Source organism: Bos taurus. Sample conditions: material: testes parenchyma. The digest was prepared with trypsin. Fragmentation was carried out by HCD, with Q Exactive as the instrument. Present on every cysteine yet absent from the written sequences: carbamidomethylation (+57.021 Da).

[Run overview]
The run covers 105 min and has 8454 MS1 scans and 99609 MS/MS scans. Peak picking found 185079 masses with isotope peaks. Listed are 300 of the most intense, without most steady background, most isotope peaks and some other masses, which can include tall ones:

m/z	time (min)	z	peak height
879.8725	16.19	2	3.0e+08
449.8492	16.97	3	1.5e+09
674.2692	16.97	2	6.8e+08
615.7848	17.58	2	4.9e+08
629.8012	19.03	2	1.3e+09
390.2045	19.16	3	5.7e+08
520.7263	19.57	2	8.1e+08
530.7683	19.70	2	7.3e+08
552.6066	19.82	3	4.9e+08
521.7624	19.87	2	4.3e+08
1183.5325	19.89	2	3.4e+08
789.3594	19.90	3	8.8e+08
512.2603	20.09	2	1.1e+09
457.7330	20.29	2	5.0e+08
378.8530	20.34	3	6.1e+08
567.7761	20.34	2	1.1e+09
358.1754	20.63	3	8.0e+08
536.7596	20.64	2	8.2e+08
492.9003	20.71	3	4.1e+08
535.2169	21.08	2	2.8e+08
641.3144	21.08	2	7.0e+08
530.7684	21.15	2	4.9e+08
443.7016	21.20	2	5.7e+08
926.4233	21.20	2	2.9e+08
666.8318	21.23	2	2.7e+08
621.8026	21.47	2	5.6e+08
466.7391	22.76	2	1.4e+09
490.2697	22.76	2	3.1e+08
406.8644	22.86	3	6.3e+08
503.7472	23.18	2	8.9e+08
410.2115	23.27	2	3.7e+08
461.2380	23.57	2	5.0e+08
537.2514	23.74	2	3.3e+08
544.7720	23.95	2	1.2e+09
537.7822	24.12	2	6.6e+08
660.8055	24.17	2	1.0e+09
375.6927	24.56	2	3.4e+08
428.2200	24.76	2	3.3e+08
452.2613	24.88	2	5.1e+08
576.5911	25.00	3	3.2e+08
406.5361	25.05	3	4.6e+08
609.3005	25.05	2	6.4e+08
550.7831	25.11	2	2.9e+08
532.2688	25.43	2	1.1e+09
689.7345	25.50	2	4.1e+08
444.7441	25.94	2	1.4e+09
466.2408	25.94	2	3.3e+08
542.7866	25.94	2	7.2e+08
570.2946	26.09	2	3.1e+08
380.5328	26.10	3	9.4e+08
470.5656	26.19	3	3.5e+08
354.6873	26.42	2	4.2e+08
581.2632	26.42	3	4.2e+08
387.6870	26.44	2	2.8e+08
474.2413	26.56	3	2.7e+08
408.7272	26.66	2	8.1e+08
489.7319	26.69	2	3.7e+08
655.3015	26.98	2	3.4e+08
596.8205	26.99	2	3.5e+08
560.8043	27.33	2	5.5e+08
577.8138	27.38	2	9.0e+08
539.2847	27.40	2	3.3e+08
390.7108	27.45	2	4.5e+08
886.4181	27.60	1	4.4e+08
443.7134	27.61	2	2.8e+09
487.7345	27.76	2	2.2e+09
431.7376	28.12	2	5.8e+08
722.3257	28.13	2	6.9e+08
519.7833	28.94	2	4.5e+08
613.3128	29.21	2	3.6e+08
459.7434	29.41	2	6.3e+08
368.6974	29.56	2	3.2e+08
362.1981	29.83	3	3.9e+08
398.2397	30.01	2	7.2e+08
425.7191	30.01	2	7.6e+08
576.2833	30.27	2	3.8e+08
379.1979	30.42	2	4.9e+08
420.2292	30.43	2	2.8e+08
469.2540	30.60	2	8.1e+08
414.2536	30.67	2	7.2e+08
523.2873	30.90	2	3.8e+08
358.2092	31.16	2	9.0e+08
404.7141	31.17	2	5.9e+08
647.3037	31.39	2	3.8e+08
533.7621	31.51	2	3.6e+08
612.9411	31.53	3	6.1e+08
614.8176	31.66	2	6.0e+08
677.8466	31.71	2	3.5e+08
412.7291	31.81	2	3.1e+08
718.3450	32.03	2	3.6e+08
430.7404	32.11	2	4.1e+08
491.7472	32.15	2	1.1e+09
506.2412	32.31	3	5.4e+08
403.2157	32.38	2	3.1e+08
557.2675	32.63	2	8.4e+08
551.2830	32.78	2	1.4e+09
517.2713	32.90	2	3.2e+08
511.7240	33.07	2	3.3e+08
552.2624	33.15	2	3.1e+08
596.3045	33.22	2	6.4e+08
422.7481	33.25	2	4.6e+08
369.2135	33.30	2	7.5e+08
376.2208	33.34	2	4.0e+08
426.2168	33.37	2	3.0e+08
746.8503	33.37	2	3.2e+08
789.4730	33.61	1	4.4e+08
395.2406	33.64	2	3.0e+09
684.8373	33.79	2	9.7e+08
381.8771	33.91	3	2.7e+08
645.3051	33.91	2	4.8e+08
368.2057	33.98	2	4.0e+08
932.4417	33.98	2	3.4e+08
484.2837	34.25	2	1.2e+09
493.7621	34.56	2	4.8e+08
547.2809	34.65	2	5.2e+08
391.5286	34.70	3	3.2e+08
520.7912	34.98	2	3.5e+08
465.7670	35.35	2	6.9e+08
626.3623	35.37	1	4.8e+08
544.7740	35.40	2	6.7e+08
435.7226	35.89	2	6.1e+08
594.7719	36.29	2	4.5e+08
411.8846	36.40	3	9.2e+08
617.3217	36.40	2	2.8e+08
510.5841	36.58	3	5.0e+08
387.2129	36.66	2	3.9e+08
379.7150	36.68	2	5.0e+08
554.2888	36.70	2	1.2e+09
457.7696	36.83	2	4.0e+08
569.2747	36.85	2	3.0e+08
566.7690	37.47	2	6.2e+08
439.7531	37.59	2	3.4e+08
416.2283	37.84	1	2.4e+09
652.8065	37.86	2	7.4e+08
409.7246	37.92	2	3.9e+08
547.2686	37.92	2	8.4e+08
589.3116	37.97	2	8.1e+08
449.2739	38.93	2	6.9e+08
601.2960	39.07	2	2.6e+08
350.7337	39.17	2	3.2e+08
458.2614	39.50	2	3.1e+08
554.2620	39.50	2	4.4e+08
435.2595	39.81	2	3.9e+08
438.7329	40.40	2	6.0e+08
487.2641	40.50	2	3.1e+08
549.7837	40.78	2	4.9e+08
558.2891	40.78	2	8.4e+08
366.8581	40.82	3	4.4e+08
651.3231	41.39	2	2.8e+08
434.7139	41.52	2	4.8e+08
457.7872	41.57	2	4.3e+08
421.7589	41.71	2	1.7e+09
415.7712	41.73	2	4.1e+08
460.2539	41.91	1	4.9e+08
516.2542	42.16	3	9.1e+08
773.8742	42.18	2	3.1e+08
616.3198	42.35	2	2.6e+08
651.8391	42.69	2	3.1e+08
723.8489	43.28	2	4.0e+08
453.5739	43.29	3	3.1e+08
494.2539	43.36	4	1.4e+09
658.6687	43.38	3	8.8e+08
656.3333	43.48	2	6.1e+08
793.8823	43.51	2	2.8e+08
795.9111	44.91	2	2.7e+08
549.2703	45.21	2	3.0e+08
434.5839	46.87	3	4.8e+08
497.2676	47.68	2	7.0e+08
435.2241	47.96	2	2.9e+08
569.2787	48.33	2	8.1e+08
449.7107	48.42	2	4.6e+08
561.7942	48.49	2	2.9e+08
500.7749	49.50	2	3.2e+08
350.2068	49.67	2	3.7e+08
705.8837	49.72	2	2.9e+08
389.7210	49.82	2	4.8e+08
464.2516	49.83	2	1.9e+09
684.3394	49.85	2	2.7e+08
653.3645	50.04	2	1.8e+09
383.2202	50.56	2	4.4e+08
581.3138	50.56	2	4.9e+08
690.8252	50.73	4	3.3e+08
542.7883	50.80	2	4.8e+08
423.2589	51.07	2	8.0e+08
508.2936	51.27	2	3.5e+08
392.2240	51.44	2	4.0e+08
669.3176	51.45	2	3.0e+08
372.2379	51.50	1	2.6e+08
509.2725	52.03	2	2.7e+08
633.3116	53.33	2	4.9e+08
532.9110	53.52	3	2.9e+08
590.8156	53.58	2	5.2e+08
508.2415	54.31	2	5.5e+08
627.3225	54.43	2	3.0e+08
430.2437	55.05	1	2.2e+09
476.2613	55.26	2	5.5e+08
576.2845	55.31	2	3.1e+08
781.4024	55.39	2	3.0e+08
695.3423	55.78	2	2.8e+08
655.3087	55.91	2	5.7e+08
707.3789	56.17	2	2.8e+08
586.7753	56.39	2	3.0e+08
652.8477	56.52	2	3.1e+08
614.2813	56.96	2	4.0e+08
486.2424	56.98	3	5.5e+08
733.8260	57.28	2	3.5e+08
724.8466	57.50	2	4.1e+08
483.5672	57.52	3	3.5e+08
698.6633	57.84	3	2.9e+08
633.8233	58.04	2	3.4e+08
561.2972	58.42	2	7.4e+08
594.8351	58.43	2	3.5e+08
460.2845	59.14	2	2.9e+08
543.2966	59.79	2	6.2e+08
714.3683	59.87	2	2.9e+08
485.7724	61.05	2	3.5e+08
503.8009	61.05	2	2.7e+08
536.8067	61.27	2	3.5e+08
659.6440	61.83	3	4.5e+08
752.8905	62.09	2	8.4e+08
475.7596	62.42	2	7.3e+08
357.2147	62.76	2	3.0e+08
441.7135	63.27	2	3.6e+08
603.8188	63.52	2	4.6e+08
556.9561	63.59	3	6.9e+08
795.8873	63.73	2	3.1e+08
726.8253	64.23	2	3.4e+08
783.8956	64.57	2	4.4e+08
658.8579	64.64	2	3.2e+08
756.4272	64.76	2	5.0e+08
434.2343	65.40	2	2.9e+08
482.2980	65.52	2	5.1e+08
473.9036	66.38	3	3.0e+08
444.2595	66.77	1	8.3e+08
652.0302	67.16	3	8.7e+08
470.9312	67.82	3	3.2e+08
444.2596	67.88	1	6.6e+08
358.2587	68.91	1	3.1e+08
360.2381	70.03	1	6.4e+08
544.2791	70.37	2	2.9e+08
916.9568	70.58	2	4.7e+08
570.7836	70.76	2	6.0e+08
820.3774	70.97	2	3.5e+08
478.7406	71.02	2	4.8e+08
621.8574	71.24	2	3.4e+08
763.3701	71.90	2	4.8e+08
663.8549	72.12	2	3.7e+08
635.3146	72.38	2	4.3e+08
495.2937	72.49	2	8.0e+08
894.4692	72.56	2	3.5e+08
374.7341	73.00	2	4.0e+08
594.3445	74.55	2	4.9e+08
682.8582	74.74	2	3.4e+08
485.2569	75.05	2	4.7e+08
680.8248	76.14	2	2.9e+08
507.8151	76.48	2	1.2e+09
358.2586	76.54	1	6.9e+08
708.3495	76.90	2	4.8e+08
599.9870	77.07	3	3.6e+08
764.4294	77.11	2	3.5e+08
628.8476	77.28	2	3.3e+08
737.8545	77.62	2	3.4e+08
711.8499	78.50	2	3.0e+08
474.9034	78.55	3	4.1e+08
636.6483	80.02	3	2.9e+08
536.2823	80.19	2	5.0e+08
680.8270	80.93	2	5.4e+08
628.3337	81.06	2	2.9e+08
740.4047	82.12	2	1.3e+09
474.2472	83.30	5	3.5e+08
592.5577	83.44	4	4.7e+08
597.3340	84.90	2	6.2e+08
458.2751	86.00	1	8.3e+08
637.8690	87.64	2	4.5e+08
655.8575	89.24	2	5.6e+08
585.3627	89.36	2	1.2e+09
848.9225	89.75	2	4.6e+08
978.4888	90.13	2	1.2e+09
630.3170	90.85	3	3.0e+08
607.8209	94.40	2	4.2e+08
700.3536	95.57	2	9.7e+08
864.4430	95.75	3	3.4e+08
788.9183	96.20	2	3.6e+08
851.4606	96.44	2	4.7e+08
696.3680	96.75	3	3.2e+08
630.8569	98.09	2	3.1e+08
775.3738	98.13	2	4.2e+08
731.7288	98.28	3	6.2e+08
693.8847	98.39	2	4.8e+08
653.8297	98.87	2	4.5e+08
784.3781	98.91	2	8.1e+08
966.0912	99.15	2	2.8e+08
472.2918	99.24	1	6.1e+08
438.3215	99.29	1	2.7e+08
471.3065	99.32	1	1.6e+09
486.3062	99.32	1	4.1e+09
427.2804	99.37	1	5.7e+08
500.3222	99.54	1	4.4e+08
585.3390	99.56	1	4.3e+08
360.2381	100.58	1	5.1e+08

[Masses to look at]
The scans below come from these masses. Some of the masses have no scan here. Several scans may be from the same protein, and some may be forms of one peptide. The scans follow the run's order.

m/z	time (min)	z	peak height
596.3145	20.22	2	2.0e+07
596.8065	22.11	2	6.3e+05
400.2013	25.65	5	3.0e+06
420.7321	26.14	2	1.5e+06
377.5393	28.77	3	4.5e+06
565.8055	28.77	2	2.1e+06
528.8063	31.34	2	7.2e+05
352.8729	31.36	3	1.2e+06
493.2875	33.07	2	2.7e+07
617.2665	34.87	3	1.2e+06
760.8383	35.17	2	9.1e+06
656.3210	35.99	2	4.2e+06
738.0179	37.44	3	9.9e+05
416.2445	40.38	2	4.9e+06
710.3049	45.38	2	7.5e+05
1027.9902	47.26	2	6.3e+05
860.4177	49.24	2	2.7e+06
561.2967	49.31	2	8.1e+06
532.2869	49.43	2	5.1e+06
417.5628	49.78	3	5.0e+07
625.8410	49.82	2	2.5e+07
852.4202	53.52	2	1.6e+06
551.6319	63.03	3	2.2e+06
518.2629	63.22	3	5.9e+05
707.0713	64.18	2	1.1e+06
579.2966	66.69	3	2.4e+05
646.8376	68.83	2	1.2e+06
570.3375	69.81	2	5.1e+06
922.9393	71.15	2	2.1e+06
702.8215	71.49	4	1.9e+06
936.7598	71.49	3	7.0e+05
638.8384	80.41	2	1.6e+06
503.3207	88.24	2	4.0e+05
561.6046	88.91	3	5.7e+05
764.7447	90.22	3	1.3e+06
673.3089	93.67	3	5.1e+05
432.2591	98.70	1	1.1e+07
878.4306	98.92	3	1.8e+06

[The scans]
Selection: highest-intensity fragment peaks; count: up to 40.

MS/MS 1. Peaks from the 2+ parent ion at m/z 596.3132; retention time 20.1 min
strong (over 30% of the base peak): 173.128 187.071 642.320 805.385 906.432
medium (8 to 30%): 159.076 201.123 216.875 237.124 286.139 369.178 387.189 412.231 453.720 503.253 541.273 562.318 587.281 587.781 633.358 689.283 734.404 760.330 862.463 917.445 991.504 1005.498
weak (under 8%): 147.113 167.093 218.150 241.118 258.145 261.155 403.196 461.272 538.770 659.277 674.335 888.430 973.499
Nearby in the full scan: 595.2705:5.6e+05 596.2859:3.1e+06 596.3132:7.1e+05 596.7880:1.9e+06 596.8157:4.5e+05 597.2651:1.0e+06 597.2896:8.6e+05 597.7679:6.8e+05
Proposed peptide: TVEQTATTVNK, very high
From: U1 small nuclear ribonucleoprotein A (SNRPB2, G5E5Y0)
Peak identities:
- 147.113: y1
- 173.128: a2
- 201.123: b2
- 261.155: y2
- 461.272: y4
- 562.318: y5
- 633.358: y6
- 734.404: y7
- 862.463: y8
- 973.499: y9-H2O
- 991.504: y9

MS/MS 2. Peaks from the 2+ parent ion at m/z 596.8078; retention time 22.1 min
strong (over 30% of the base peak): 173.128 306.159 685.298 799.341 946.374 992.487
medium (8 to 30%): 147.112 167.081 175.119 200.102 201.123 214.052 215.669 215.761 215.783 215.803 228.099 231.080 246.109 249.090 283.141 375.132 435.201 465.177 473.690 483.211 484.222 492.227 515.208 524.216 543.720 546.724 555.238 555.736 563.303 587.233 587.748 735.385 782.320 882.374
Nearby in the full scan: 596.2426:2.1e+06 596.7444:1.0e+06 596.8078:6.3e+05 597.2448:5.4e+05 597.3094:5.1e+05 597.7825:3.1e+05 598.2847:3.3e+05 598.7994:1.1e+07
Relative to scan 1, the neutral mass is about 0.99 Da heavier. Recurring here: scan 1's b2 and y1. Shifted by that mass: that scan's y5 to 563.303, y7 to 735.385, y9 to 992.487.
Proposed peptide: TVEQTATTVN(deam)K, low
From: U1 small nuclear ribonucleoprotein A (SNRPB2, G5E5Y0), if the peptide is right
Peak identities:
- 147.112: y1
- 173.128: a2
- 201.123: b2
- 563.303: y5
- 735.385: y7
- 992.487: y9

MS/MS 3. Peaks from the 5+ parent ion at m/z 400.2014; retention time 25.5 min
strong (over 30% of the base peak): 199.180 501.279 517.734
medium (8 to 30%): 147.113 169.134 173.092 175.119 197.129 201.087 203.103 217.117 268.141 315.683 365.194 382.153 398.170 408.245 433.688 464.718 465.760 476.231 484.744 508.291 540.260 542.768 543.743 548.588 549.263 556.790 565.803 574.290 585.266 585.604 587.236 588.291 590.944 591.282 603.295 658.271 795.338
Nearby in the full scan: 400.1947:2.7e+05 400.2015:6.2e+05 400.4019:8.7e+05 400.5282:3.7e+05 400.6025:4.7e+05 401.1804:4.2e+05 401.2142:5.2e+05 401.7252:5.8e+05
Proposed peptide: LLQRPPEEPAAHADCHR, high
From: Inhibin alpha chain (INHA, P07994)
Peak identities:
- 175.119: y1
- 199.180: a2
- 398.170: y6++
- 433.688: y7++
- 517.734: y9++
- 587.236: y4
- 590.944: y15+++
- 591.282: y15+++ isotope
- 658.271: y5
- 795.338: y6

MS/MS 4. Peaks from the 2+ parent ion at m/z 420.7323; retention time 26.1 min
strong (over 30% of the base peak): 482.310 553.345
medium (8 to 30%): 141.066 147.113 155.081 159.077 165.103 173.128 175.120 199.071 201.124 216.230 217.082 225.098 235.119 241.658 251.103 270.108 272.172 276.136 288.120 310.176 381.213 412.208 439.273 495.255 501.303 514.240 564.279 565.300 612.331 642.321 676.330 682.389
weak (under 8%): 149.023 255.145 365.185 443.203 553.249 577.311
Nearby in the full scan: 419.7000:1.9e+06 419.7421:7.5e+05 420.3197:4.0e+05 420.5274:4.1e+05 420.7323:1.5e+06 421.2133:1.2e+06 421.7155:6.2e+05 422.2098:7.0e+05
Proposed peptide: ASEAPLPR, very high
From: GDP-fucose protein O-fucosyltransferase (FUT11, A0AAA9S1Q8)
Peak identities:
- 141.066: b2-H2O
- 159.077: b2
- 175.120: y1
- 199.071: SE-H2O internal
- 217.082: SE internal
- 241.658: y4++
- 255.145: y2-NH3
- 270.108: b3-H2O
- 272.172: y2
- 288.120: b3
- 482.310: y4
- 553.345: y5
- 682.389: y6

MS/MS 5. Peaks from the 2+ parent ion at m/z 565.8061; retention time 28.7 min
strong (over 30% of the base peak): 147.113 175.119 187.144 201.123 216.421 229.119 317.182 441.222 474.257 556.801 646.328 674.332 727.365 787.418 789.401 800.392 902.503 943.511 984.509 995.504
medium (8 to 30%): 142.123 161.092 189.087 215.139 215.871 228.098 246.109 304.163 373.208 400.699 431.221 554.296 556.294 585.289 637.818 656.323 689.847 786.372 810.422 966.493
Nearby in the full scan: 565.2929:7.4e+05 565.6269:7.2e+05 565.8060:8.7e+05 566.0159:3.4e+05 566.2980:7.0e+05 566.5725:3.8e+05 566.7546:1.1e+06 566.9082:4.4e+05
Proposed peptide: EVIDRELEK, high
From: Collagen beta(1-O)galactosyltransferase 2 (COLGALT2, F1N0V8)
Peak identities:
- 147.113: y1
- 201.123: a2
- 229.119: b2
- 556.801: precursor-H2O++
- 789.401: y6
- 902.503: y7
- 966.493: b8-H2O
- 984.509: b8

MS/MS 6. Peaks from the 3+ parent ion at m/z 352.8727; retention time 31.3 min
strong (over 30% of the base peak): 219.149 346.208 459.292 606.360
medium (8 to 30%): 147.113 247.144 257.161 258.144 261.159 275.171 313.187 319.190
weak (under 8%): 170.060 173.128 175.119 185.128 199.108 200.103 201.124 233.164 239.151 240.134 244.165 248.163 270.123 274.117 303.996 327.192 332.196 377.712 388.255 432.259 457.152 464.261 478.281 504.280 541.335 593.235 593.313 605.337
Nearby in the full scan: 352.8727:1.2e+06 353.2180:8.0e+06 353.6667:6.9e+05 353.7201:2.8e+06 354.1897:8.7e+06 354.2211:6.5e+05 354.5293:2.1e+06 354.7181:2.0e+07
Proposed peptide: TPEELRAIK, high
From: a variant or close relative of Annexin A5 (ANXA5, P81287)
Peak identities:
- 147.113: y1
- 199.108: b2
- 319.190: y8+++
- 478.281: y8++

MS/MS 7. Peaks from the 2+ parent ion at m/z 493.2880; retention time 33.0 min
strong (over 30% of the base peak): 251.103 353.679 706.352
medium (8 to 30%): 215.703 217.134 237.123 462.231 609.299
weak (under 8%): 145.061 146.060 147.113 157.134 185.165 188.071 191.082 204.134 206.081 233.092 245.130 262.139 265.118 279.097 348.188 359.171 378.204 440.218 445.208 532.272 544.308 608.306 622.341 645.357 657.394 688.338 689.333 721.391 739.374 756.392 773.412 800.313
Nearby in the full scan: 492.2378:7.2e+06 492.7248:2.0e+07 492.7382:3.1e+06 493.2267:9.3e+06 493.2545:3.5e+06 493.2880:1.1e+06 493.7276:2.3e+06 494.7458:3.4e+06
Proposed peptide: LVQLGQAEK, high
From: Ubiquinone biosynthesis protein COQ9, mitochondrial (COQ9, Q2NL34)
Peak identities:
- 147.113: y1
- 185.165: a2
- 378.204: y7-H2O++
- 532.272: y5
- 645.357: y6
- 756.392: y7-NH3
- 773.412: y7
Likely also present: DYPFNGSGK/2 at m/z 492.73, with y2 204.134, b2 279.097, y4 348.188, y5 462.231, y6 609.299, y7 706.352

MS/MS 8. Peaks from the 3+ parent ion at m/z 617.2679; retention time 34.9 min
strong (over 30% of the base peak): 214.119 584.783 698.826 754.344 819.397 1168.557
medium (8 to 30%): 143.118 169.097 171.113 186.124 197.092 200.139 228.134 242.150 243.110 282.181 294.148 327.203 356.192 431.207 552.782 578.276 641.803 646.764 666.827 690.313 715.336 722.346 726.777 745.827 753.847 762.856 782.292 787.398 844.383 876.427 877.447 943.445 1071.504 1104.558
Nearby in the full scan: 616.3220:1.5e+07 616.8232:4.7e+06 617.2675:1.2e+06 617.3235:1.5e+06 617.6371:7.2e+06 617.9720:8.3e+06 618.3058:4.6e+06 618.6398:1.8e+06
Proposed peptide: VAVQCPSEHEEDMYR, low
From: LOC508963 protein (OTULIN, A6QLU9), if the peptide is right
Peak identities:
- 143.118: a2
- 171.113: b2
- 646.764: y10++
- 726.777: y11++
- 782.292: y12-NH3++

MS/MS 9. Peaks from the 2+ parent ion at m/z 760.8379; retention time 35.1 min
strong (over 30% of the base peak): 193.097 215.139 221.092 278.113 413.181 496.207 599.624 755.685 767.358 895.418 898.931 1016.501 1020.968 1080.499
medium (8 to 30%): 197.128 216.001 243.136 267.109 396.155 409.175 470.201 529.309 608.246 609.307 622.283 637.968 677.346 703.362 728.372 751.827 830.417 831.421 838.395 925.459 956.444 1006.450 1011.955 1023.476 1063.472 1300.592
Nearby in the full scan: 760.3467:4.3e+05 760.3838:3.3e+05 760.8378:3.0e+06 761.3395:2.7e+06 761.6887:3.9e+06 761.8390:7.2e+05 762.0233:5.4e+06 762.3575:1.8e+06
Proposed peptide: GYGYGQGAGTLSM(ox)DK, very high
From: Cysteine and glycine-rich protein 1 (CSRP1, Q3MHY1)
Peak identities:
- 193.097: a2
- 197.128: TL-H2O internal
- 215.139: TL internal
- 221.092: b2
- 278.113: b3
- 409.175: y3
- 496.207: y4
- 608.246: b6-H2O
- 622.283: y12++
- 703.362: y7-CH4SO
- 751.827: precursor-H2O++
- 767.358: y7
- 831.421: y9-CH4SO
- 838.395: y8
- 895.418: y9
- 1006.450: y10-NH3
- 1016.501: y11-CH4SO
- 1023.476: y10
- 1063.472: y11-NH3
- 1080.499: y11
- 1300.592: y13

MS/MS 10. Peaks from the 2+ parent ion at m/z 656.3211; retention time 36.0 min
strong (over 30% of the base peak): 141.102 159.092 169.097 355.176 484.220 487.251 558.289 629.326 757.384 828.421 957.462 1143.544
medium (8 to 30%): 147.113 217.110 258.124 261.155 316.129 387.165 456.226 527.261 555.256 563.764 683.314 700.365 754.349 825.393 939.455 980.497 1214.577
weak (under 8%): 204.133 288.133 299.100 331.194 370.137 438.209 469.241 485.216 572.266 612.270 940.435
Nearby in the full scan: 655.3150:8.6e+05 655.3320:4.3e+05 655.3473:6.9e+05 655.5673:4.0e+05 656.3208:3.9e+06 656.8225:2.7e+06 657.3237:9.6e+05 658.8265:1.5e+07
Proposed peptide: PAWEAGAAAPEGGK, very high
From: LOC508963 protein (OTULIN, A6QLU9)
Peak identities:
- 141.102: a2
- 147.113: y1
- 159.092: Imm-W
- 169.097: b2
- 204.133: y2
- 258.124: AW internal
- 261.155: y3
- 288.133: WE-CO internal
- 316.129: WE internal
- 355.176: b3
- 387.165: AWE internal
- 456.226: a4
- 469.241: y5-H2O
- 484.220: b4
- 487.251: y5
- 527.261: a5
- 555.256: b5
- 558.289: y6
- 563.764: y12-NH3++
- 629.326: y7
- 683.314: b7
- 700.365: y8
- 754.349: b8
- 757.384: y9
- 825.393: b9
- 828.421: y10
- 939.455: y11-H2O
- 940.435: y11-NH3
- 957.462: y11
- 1143.544: y12
- 1214.577: y13

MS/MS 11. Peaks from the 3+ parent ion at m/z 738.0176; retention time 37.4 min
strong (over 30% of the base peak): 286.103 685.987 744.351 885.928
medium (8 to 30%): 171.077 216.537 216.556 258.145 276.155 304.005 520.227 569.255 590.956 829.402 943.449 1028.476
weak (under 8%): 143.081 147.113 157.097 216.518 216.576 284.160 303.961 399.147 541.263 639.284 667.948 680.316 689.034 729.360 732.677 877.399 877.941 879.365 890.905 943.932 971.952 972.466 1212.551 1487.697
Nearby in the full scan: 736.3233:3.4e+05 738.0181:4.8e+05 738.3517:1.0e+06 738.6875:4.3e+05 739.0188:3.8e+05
Proposed peptide: GVP(ox)GDP(ox)GLP(ox)GRPGTTIGDEDEK, very low; GVP(ox)GDP(ox)GLPGRP(ox)GTTIGDEDEK, very low
Positional isomers that this scan does not fully resolve.
From: Collagen type IV alpha 2 chain (COL4A2, F1N7Q7), if the peptide is right
Peak identities for the leading candidate:
- 143.081: P(ox)G-CO internal
- 147.113: y1
- 157.097: b2
- 171.077: P(ox)G internal
- 258.145: y2-H2O
- 276.155: y2
- 284.160: P(ox)GL internal
- 286.103: P(ox)GD internal
- 520.227: y4
- 569.255: P(ox)GDP(ox)GL internal
- 685.987: y20+++
- 744.351: y14++
- 829.402: y16++
- 877.399: b10-H2O
- 885.928: y17++
- 943.449: y18++
- 971.952: y19++
- 1028.476: y20++
- 1487.697: y14

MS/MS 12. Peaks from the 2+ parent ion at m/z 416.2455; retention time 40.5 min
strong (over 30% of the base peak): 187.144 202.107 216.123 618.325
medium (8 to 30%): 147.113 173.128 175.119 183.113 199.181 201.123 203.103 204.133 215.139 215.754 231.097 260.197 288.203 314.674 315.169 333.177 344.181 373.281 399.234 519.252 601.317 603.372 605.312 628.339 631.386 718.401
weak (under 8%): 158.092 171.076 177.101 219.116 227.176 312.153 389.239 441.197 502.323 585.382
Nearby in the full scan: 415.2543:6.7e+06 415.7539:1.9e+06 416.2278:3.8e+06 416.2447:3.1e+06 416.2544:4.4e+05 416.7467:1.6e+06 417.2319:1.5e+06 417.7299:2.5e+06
Proposed peptide: ISEIELK, high
Peak identities:
- 147.113: y1
- 173.128: a2
- 183.113: b2-H2O
- 201.123: b2
- 260.197: y2
- 312.153: b3-H2O
- 389.239: y3
- 502.323: y4
- 718.401: y6

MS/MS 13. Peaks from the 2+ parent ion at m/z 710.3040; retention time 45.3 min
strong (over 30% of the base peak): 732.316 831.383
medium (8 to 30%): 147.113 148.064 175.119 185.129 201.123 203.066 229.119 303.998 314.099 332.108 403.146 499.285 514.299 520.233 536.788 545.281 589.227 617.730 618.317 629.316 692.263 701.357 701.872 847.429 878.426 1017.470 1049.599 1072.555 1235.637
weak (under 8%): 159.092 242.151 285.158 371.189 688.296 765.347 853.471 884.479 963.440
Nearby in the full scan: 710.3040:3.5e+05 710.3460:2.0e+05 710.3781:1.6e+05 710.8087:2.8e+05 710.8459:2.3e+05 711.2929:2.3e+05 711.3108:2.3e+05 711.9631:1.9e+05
Proposed peptide: DSEAWVPDSEER, very high
From: Coiled-coil domain containing 97 (CCDC97, A0AAA9TZZ2)
Peak identities:
- 159.092: Imm-W
- 175.119: y1
- 203.066: b2
- 314.099: b3-H2O
- 332.108: b3
- 403.146: b4
- 520.233: y4
- 589.227: b5
- 688.296: b6
- 732.316: y6
- 831.383: y7
- 1017.470: y8

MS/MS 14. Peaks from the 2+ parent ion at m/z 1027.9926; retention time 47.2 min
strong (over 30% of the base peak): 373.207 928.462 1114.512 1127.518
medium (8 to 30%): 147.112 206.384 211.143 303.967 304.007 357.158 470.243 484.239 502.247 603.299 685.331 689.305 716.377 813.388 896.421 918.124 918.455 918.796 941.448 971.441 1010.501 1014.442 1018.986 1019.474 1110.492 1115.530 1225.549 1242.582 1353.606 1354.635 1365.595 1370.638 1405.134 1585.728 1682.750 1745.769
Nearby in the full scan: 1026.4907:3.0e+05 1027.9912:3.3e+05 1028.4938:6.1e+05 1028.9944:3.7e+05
Proposed peptide: LPVCSQQQGEPDLTEPEK, very high
From: Coiled-coil domain containing 97 (CCDC97, A0AAA9TZZ2)
Peak identities:
- 147.112: y1
- 211.143: b2
- 357.158: PVC internal
- 373.207: y3
- 470.243: b4
- 484.239: y4-H2O
- 502.247: y4
- 603.299: y5
- 685.331: b6
- 716.377: y6
- 813.388: b7
- 928.462: y8
- 941.448: b8
- 971.441: y17++
- 1018.986: precursor-H2O++
- 1019.474: precursor-NH3++
- 1110.492: b10-NH3
- 1114.512: y10
- 1127.518: b10
- 1225.549: y11-NH3
- 1242.582: y11
- 1353.606: y12-NH3
- 1370.638: y12
- 1585.728: y14
- 1682.750: b15
- 1745.769: y15

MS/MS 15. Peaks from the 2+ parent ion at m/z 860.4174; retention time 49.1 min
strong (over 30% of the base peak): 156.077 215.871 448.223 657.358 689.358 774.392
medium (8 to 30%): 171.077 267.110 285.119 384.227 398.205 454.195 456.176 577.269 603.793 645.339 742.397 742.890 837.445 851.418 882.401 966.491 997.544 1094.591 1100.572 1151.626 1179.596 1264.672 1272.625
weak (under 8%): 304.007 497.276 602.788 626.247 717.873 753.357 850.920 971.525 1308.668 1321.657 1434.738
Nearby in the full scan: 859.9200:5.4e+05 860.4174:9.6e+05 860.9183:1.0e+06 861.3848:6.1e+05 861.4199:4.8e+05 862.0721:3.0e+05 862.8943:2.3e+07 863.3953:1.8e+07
Proposed peptide: GDP(ox)GP(ox)P(ox)GPPPLIEP(ox)GMK, moderate; GDP(ox)GP(ox)P(ox)GPPPLIEPGM(ox)K, very low
Positional isomers that this scan does not fully resolve.
From: Collagen type IV alpha 2 chain (COL4A2, F1N7Q7)
Peak identities for the leading candidate:
- 171.077: P(ox)G internal
- 448.223: y4
- 454.195: P(ox)GP(ox)P(ox)G internal
- 456.176: b5
- 577.269: y5
- 626.247: b7
- 689.358: y13++
- 717.873: y14++
- 774.392: y15++
- 851.418: precursor-H2O++
- 997.544: y9
- 1094.591: y10
- 1151.626: y11
- 1264.672: y12
- 1272.625: b13
- 1434.738: y14

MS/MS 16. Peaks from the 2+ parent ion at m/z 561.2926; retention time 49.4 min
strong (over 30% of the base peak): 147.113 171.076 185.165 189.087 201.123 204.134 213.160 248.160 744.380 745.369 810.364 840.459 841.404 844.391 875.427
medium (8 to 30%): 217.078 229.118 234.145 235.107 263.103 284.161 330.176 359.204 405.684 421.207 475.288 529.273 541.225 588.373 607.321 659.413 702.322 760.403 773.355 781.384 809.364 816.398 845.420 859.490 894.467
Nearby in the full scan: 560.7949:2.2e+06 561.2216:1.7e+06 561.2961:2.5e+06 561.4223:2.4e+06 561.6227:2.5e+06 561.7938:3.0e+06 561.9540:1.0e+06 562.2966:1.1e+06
Proposed peptide: FDEAAISIQK, high
From: Gamma-soluble NSF attachment protein (NAPG, P81127)
Peak identities:
- 147.113: y1
- 235.107: a2
- 263.103: b2
- 475.288: y4
- 588.373: y5
- 659.413: y6
- 859.490: y8
Likely also present: DLLFRDDTK/2 at m/z 561.79, with b2 229.118, y2 248.160, b6 760.403, y6 781.384, b7 875.427, y7 894.467

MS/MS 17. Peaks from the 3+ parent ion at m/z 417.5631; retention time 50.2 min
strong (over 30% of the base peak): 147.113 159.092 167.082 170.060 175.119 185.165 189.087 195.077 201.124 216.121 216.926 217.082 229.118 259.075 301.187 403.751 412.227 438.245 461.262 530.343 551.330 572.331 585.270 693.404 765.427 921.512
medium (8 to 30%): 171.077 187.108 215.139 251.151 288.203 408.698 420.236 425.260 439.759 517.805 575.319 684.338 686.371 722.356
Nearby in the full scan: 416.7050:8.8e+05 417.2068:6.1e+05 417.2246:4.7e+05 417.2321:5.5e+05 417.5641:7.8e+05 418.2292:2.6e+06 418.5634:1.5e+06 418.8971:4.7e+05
Proposed peptide: SEIDLYNIRK, very high
From: Annexin A5 (ANXA5, P81287)
Peak identities:
- 147.113: y1
- 189.087: a2
- 217.082: b2
- 403.751: y6++
- 461.262: y7++
- 517.805: y8++
- 530.343: y4
- 693.404: y5
- 921.512: y7
Likely also present: QM(ox)VIDVLHPGK/3 at m/z 418.23, with y3 301.187, y4 438.245, y5 551.330, y7 765.427

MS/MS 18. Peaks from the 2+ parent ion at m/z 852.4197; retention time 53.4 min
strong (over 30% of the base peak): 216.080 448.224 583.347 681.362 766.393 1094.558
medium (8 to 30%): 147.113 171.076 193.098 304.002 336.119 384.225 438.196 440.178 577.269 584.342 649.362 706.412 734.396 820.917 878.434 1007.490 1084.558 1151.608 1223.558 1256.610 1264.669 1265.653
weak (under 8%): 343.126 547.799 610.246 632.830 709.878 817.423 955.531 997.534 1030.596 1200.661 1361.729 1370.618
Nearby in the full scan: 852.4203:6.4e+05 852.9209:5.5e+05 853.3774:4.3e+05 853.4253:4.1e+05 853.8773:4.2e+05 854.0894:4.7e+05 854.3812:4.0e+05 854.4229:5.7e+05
Proposed peptide: GDP(ox)GPP(ox)GPPPLIEP(ox)GMK, moderate; GDP(ox)GPP(ox)GPPPLIEPGM(ox)K, very low
Positional isomers that this scan does not fully resolve.
From: Collagen type IV alpha 2 chain (COL4A2, F1N7Q7)
Peak identities for the leading candidate:
- 147.113: y1
- 171.076: P(ox)G internal
- 343.126: b4
- 438.196: P(ox)GPP(ox)G internal
- 440.178: b5
- 448.224: y4
- 547.799: y10++
- 577.269: y5
- 610.246: b7
- 632.830: y12++
- 681.362: y13++
- 709.878: y14++
- 766.393: y15++
- 997.534: y9
- 1151.608: y11
- 1256.610: b13
- 1264.669: y12
- 1361.729: y13

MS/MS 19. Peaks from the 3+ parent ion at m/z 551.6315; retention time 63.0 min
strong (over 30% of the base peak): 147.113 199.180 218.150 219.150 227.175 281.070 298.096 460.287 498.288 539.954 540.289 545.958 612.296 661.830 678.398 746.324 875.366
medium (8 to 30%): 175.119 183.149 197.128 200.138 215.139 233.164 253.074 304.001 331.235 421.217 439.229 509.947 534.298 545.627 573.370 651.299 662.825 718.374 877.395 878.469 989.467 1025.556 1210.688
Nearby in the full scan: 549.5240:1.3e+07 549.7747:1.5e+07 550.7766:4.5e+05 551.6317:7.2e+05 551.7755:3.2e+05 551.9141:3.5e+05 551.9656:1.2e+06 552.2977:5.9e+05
Proposed peptide: CHGLELDRELVLAK, high
From: Inhibin alpha chain (INHA, P07994)
Peak identities:
- 147.113: y1
- 200.138: y2-H2O
- 218.150: y2
- 298.096: b2
- 331.235: y3
- 498.288: y13+++
- 545.627: precursor-H2O+++
- 545.958: precursor-NH3+++
- 612.296: b10++
- 661.830: b11++
- 678.398: y12++
- 718.374: b12++

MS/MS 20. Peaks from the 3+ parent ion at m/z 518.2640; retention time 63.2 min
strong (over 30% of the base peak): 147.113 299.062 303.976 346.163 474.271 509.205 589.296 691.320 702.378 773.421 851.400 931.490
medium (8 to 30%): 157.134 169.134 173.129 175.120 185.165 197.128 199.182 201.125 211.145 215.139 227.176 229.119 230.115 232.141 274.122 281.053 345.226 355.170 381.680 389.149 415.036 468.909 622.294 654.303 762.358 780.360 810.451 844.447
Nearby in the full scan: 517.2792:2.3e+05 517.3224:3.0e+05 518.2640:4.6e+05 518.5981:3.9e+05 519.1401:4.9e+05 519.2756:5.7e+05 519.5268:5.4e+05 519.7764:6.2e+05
Proposed peptide: HDQQLSAALDELGR, very high
From: Vimentin-type intermediate filament-associated coiled-coil protein (VMAC, A7YWC8)
Peak identities:
- 173.129: LS-CO internal
- 175.120: y1
- 201.125: LS internal
- 229.119: LD internal
- 230.115: SAA internal
- 232.141: y2
- 345.226: y3
- 346.163: b6-H2O++
- 355.170: b6++
- 381.680: b7-H2O++
- 474.271: y4
- 509.205: b4
- 589.296: y5
- 622.294: b5
- 691.320: b6-H2O
- 702.378: y6
- 762.358: b7-H2O
- 773.421: y7
- 780.360: b7
- 844.447: y8
- 851.400: b8
- 931.490: y9

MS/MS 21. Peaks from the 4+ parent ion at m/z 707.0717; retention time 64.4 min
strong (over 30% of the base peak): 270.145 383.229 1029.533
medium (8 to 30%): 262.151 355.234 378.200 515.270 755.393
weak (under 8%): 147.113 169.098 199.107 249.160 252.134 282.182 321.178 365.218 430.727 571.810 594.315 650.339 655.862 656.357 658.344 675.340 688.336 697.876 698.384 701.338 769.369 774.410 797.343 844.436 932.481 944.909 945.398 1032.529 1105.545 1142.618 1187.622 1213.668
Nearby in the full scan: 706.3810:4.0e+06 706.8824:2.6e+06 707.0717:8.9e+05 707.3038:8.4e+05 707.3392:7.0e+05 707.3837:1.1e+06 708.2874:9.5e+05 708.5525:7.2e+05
Proposed peptide: AYHYVEWRPM(ox)DEPESYPDEIGPK isolated at M+1, low; AYHYVEWRP(ox)MDEPESYPDEIGPK isolated at M+1, very low
Positional isomers that this scan does not fully resolve.
From: Collagen beta(1-O)galactosyltransferase 2 (COLGALT2, F1N0V8), if the peptide is right
Peak identities for the leading candidate:
- 147.113: y1
- 378.200: y7++
- 658.344: y6
- 755.393: y7
- 797.343: b12++
- 944.909: b15-H2O++
- 945.398: b15-NH3++

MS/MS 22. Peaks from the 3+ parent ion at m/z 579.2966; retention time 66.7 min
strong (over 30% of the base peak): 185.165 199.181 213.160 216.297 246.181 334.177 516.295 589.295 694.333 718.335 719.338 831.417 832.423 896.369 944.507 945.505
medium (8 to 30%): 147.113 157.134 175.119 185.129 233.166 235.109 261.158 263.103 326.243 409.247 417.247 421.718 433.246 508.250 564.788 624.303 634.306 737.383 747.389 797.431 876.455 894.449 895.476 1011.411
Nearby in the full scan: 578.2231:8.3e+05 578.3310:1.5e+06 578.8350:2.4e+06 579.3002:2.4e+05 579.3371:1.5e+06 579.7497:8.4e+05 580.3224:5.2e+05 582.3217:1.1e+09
Proposed peptide: NAAHTLPHFLGCLER, high
From: Collagen beta(1-O)galactosyltransferase 2 (COLGALT2, F1N0V8)
Peak identities:
- 175.119: y1
- 417.247: y3
- 421.718: b8++
- 564.788: y9++
- 634.306: y5
- 747.389: y6
- 876.455: y7-H2O
- 894.449: y7

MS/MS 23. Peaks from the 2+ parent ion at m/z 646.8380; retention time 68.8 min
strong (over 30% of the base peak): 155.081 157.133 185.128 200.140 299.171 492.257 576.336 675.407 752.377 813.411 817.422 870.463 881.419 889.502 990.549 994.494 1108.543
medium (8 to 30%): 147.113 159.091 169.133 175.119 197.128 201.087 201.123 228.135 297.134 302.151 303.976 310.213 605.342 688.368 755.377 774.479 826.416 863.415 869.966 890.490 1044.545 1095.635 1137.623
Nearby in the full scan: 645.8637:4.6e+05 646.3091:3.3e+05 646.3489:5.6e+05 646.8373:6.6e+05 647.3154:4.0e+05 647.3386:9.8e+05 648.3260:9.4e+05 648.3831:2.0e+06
Proposed peptide: ALNIEM(ox)LPGYR, very high
From: Collagen beta(1-O)galactosyltransferase 2 (COLGALT2, F1N0V8)
Peak identities:
- 157.133: a2
- 175.119: y1
- 185.128: b2
- 200.140: LN-CO internal
- 228.135: LN internal
- 299.171: b3
- 492.257: y4
- 605.342: y5
- 752.377: y6
- 817.422: y7-CH4SO
- 863.415: y7-H2O
- 881.419: y7
- 994.494: y8
- 1044.545: y9-CH4SO
- 1108.543: y9
Likely also present: GPFTDVVTTNLK/2 at m/z 646.35, with y1 147.113, b2 155.081, b3 302.151, y5 576.336, y6 675.407, y8 889.502, y9 990.549

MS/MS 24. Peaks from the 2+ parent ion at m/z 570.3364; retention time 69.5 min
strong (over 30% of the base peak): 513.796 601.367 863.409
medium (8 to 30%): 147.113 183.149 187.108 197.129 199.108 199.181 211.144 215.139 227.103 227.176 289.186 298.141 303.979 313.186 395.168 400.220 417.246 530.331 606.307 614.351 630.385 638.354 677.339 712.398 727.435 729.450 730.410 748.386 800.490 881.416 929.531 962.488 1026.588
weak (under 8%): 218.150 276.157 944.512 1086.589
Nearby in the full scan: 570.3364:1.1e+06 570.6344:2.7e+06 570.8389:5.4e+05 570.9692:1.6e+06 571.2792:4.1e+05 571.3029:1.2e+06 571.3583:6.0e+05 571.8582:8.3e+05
Proposed peptide: LPEAVQLIEK, very high
From: Gamma-soluble NSF attachment protein (NAPG, P81127)
Peak identities:
- 147.113: y1
- 183.149: a2
- 211.144: b2
- 276.157: y2
- 298.141: PEA internal
- 513.796: y9++
- 630.385: y5
- 638.354: b6
- 729.450: y6
- 800.490: y7
- 929.531: y8
- 1026.588: y9

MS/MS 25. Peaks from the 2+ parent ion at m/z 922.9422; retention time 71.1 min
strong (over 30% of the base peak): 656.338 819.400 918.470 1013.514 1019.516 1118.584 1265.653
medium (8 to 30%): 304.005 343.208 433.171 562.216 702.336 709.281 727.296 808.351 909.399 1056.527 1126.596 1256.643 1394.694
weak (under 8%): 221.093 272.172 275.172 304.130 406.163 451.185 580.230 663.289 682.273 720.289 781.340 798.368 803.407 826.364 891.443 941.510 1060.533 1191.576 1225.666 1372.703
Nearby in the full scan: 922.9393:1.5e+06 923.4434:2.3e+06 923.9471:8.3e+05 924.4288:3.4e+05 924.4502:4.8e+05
Proposed peptide: YGTEEFVTVYPTDAPR, very high
From: LOC508963 protein (OTULIN, A6QLU9)
Peak identities:
- 221.093: b2
- 272.172: y2
- 304.130: b3-H2O
- 343.208: y3
- 406.163: EEF internal
- 433.171: b4-H2O
- 451.185: b4
- 562.216: b5-H2O
- 580.230: b5
- 656.338: y6
- 709.281: b6-H2O
- 727.296: b6
- 798.368: a7
- 808.351: b7-H2O
- 819.400: y7
- 826.364: b7
- 909.399: b8-H2O
- 918.470: y8
- 1019.516: y9
- 1118.584: y10
- 1265.653: y11
- 1394.694: y12

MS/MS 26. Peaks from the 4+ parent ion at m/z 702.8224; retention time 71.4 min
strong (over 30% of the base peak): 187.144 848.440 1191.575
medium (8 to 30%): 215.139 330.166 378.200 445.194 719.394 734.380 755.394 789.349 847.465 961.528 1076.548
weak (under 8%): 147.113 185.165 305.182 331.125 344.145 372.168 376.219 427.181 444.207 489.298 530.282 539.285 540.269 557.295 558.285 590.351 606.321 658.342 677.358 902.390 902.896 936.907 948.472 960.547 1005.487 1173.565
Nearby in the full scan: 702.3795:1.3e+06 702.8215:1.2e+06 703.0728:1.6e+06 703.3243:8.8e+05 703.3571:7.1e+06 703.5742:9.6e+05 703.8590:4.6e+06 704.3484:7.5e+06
Proposed peptide: AYHYVEWRPMDEPESYPDEIGPK, high
From: Collagen beta(1-O)galactosyltransferase 2 (COLGALT2, F1N0V8)
Peak identities:
- 147.113: y1
- 372.168: b3
- 378.200: y7++
- 658.342: y6
- 755.394: y7
- 789.349: b12++
- 902.390: b14++
- 902.896: b14++ isotope
- 936.907: b15-H2O++
- 1005.487: y9

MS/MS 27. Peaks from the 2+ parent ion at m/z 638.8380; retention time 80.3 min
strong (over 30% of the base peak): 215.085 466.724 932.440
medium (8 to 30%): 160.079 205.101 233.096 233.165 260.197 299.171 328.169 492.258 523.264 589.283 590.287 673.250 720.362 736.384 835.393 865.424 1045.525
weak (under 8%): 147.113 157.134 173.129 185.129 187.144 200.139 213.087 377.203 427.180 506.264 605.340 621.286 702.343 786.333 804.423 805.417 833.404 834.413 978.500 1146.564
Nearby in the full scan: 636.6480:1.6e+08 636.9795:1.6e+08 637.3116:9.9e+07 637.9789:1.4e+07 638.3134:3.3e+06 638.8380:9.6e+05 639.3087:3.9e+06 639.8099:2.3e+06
Against scan 23, the neutral mass is about 16.00 Da lighter. The peaks in common include scan 23's b2, b3, y4 and y5. Moved by the same mass: scan 23's y6 to 736.384, y7 to 865.424, y8 to 978.500.
Proposed peptide: ALNIEMLPGYR, high
From: Collagen beta(1-O)galactosyltransferase 2 (COLGALT2, F1N0V8)
Peak identities:
- 157.134: a2
- 185.129: b2
- 299.171: b3
- 492.258: y4
- 605.340: y5
- 736.384: y6
- 865.424: y7
- 978.500: y8
Likely also present: MTLPDVDMDLK/2 at m/z 639.31, with y1 147.113, b2 233.096, y2 260.197, y4 506.264, y6 720.362, y8 932.440, y9 1045.525, y10 1146.564

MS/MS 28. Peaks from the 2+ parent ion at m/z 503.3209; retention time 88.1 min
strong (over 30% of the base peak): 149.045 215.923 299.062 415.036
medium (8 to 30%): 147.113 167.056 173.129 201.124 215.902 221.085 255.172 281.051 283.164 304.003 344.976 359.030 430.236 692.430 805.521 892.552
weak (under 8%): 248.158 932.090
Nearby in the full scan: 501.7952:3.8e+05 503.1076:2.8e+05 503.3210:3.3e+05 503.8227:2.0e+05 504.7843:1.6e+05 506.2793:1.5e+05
Proposed peptide: ISIGYLLVK, very high
From: Collagen type IV alpha 2 chain (COL4A2, F1N7Q7)
Peak identities:
- 147.113: y1
- 173.129: a2
- 201.124: b2
- 692.430: y6
- 805.521: y7
- 892.552: y8

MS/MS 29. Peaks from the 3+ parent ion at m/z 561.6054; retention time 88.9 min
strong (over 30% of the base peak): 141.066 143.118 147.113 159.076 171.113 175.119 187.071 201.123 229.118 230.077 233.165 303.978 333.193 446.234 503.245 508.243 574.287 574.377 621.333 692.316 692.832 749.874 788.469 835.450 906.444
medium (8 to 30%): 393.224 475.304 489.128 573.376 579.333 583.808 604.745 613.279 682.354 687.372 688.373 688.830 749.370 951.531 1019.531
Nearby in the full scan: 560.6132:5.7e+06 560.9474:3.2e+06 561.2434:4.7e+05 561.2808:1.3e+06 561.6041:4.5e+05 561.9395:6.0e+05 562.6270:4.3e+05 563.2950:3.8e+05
Proposed peptide: GEIGCFLSHYSVWK, very high
From: Collagen beta(1-O)galactosyltransferase 2 (COLGALT2, F1N0V8)
Peak identities:
- 147.113: y1
- 159.076: a2
- 187.071: b2
- 333.193: y2
- 583.808: y9++
- 682.354: y5
- 692.316: y11++
- 906.444: y7
- 1019.531: y8

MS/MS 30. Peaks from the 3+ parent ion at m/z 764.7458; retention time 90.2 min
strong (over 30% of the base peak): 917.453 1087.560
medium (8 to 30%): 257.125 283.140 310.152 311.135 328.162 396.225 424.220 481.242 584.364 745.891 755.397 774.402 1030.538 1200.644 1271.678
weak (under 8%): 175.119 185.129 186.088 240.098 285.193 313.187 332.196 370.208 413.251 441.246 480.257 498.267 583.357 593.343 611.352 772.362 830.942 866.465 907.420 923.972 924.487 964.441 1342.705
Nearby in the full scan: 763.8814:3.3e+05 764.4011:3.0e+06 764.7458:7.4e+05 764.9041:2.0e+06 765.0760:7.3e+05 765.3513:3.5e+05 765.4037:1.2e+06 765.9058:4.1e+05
Proposed peptide: ALFLDALGPPPVTGEGGDPGVRR isolated at M+1, high
From: Inhibin alpha chain (INHA, P07994)
Peak identities:
- 175.119: y1
- 185.129: b2
- 332.196: b3
- 584.364: y5
- 745.891: y15++
- 774.402: y16++
- 830.942: y17++
- 866.465: y18++
- 923.972: y19++

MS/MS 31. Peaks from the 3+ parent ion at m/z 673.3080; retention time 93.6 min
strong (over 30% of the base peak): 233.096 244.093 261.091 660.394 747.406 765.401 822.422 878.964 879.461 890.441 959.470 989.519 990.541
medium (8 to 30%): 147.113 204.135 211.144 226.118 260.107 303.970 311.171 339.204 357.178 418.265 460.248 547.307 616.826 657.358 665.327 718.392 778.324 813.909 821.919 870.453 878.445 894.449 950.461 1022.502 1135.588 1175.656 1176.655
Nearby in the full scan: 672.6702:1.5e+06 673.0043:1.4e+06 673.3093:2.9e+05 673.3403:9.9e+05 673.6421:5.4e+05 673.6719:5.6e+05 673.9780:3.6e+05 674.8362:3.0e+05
Proposed peptide: DQSHFYFSQMPQIFDK, high
From: Thyroid hormone receptor interactor 10 (TRIP10, A2VDU0)
Peak identities:
- 147.113: y1
- 244.093: b2
- 747.406: y6
- 778.324: b6
- 878.445: y7

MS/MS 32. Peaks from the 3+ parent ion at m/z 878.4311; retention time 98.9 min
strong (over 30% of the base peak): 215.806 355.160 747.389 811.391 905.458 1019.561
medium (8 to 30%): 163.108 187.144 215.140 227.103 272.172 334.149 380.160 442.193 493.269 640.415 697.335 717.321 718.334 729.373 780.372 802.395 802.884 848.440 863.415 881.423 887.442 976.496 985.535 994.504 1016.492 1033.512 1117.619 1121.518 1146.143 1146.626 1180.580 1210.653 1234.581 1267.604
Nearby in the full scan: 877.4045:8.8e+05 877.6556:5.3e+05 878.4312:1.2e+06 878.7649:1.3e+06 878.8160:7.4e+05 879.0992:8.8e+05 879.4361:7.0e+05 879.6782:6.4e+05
Proposed peptide: YSFWLTTIPEQSFQGTP(ox)SADTLK, very low
From: Collagen type IV alpha 2 chain (COL4A2, F1N7Q7), if the peptide is right
Peak identities:
- 187.144: LT-CO internal
- 215.140: LT internal
- 227.103: PE internal
- 355.160: PEQ internal
- 380.160: b3-H2O
- 442.193: PEQS internal
- 697.335: b5
- 717.321: PEQSFQ internal
- 729.373: y7-H2O
- 747.389: y7
- 780.372: b6-H2O
- 802.395: y15-H2O++
- 802.884: y15-NH3++
- 811.391: y15++
- 848.440: y8
- 881.423: b7-H2O
- 887.442: y9-H2O
- 905.458: y9
- 994.504: b8-H2O
- 1016.492: y10-NH3
- 1033.512: y10
- 1180.580: y11
- 1267.604: y12

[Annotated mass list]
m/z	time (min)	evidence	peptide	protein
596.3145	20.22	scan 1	TVEQTATTVNK	SNRPB2
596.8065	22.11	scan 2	TVEQTATTVN(deam)K (uncertain)	SNRPB2, if the peptide is right
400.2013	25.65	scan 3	LLQRPPEEPAAHADCHR	INHA
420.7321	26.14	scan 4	ASEAPLPR	FUT11
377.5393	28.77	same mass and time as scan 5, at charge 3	EVIDRELEK	COLGALT2
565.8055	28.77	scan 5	EVIDRELEK	COLGALT2
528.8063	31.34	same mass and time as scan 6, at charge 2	TPEELRAIK	a variant or close relative of ANXA5
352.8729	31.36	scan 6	TPEELRAIK	a variant or close relative of ANXA5
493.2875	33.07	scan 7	LVQLGQAEK	COQ9
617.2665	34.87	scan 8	VAVQCPSEHEEDMYR (uncertain)	OTULIN, if the peptide is right
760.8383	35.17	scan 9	GYGYGQGAGTLSM(ox)DK	CSRP1
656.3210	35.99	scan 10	PAWEAGAAAPEGGK	OTULIN
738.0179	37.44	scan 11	GVP(ox)GDP(ox)GLP(ox)GRPGTTIGDEDEK (only a guess)	COL4A2, if the peptide is right
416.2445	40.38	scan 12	ISEIELK	-
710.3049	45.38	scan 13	DSEAWVPDSEER	CCDC97
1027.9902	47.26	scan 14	LPVCSQQQGEPDLTEPEK	CCDC97
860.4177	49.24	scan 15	GDP(ox)GP(ox)P(ox)GPPPLIEP(ox)GMK (site uncertain)	COL4A2
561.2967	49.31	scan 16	FDEAAISIQK	NAPG
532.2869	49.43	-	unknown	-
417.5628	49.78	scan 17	SEIDLYNIRK	ANXA5
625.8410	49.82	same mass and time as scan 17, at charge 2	SEIDLYNIRK	ANXA5
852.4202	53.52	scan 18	GDP(ox)GPP(ox)GPPPLIEP(ox)GMK (site uncertain)	COL4A2
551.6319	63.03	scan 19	CHGLELDRELVLAK	INHA
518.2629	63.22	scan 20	HDQQLSAALDELGR	VMAC
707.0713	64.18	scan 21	AYHYVEWRPM(ox)DEPESYPDEIGPK isolated at M+1 (only a guess)	COLGALT2, if the peptide is right
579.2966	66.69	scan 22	NAAHTLPHFLGCLER	COLGALT2
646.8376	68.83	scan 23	ALNIEM(ox)LPGYR	COLGALT2
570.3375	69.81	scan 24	LPEAVQLIEK	NAPG
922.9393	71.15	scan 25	YGTEEFVTVYPTDAPR	OTULIN
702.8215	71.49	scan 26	AYHYVEWRPMDEPESYPDEIGPK	COLGALT2
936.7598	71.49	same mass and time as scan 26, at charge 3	AYHYVEWRPMDEPESYPDEIGPK	COLGALT2
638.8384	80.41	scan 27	ALNIEMLPGYR	COLGALT2
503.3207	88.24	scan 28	ISIGYLLVK	COL4A2
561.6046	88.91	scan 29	GEIGCFLSHYSVWK	COLGALT2
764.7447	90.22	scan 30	ALFLDALGPPPVTGEGGDPGVRR isolated at M+1	INHA
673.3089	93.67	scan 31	DQSHFYFSQMPQIFDK	TRIP10
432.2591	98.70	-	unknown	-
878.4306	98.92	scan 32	YSFWLTTIPEQSFQGTP(ox)SADTLK (only a guess)	COL4A2, if the peptide is right

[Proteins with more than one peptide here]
- Scans 3, 19 and 30: 3 peptides of Inhibin alpha chain (INHA, P07994). These scans cover residues 18-31, 34-56 and 242-258 of its 360 residues.
- Scans 5, 22, 23, 26, 27 and 29: 5 peptides of Collagen beta(1-O)galactosyltransferase 2 (COLGALT2, F1N0V8). These scans cover residues 63-77, 112-134, 388-398 and 409-431 of its 626 residues. Scan 21 may belong here too.
- Scans 6 and 17: 2 peptides of Annexin A5 (ANXA5, P81287) or of its close relatives.
- Scans 10 and 25: 2 peptides of LOC508963 protein (OTULIN, A6QLU9). These scans cover residues 21-34 and 310-325 of its 352 residues. Scan 8 may belong here too.
- Scans 13 and 14: 2 peptides of Coiled-coil domain containing 97 (CCDC97, A0AAA9TZZ2). These scans cover residues 73-90 and 265-276 of its 374 residues.
- Scans 15, 18 and 28: 2 peptides of Collagen type IV alpha 2 chain (COL4A2, F1N7Q7). These scans cover residues 969-985 and 1484-1492 of its 1710 residues. Scans 11 and 32 may belong here too.
- Scans 16 and 24: 2 peptides of Gamma-soluble NSF attachment protein (NAPG, P81127). These scans cover residues 91-100 and 170-179 of its 312 residues.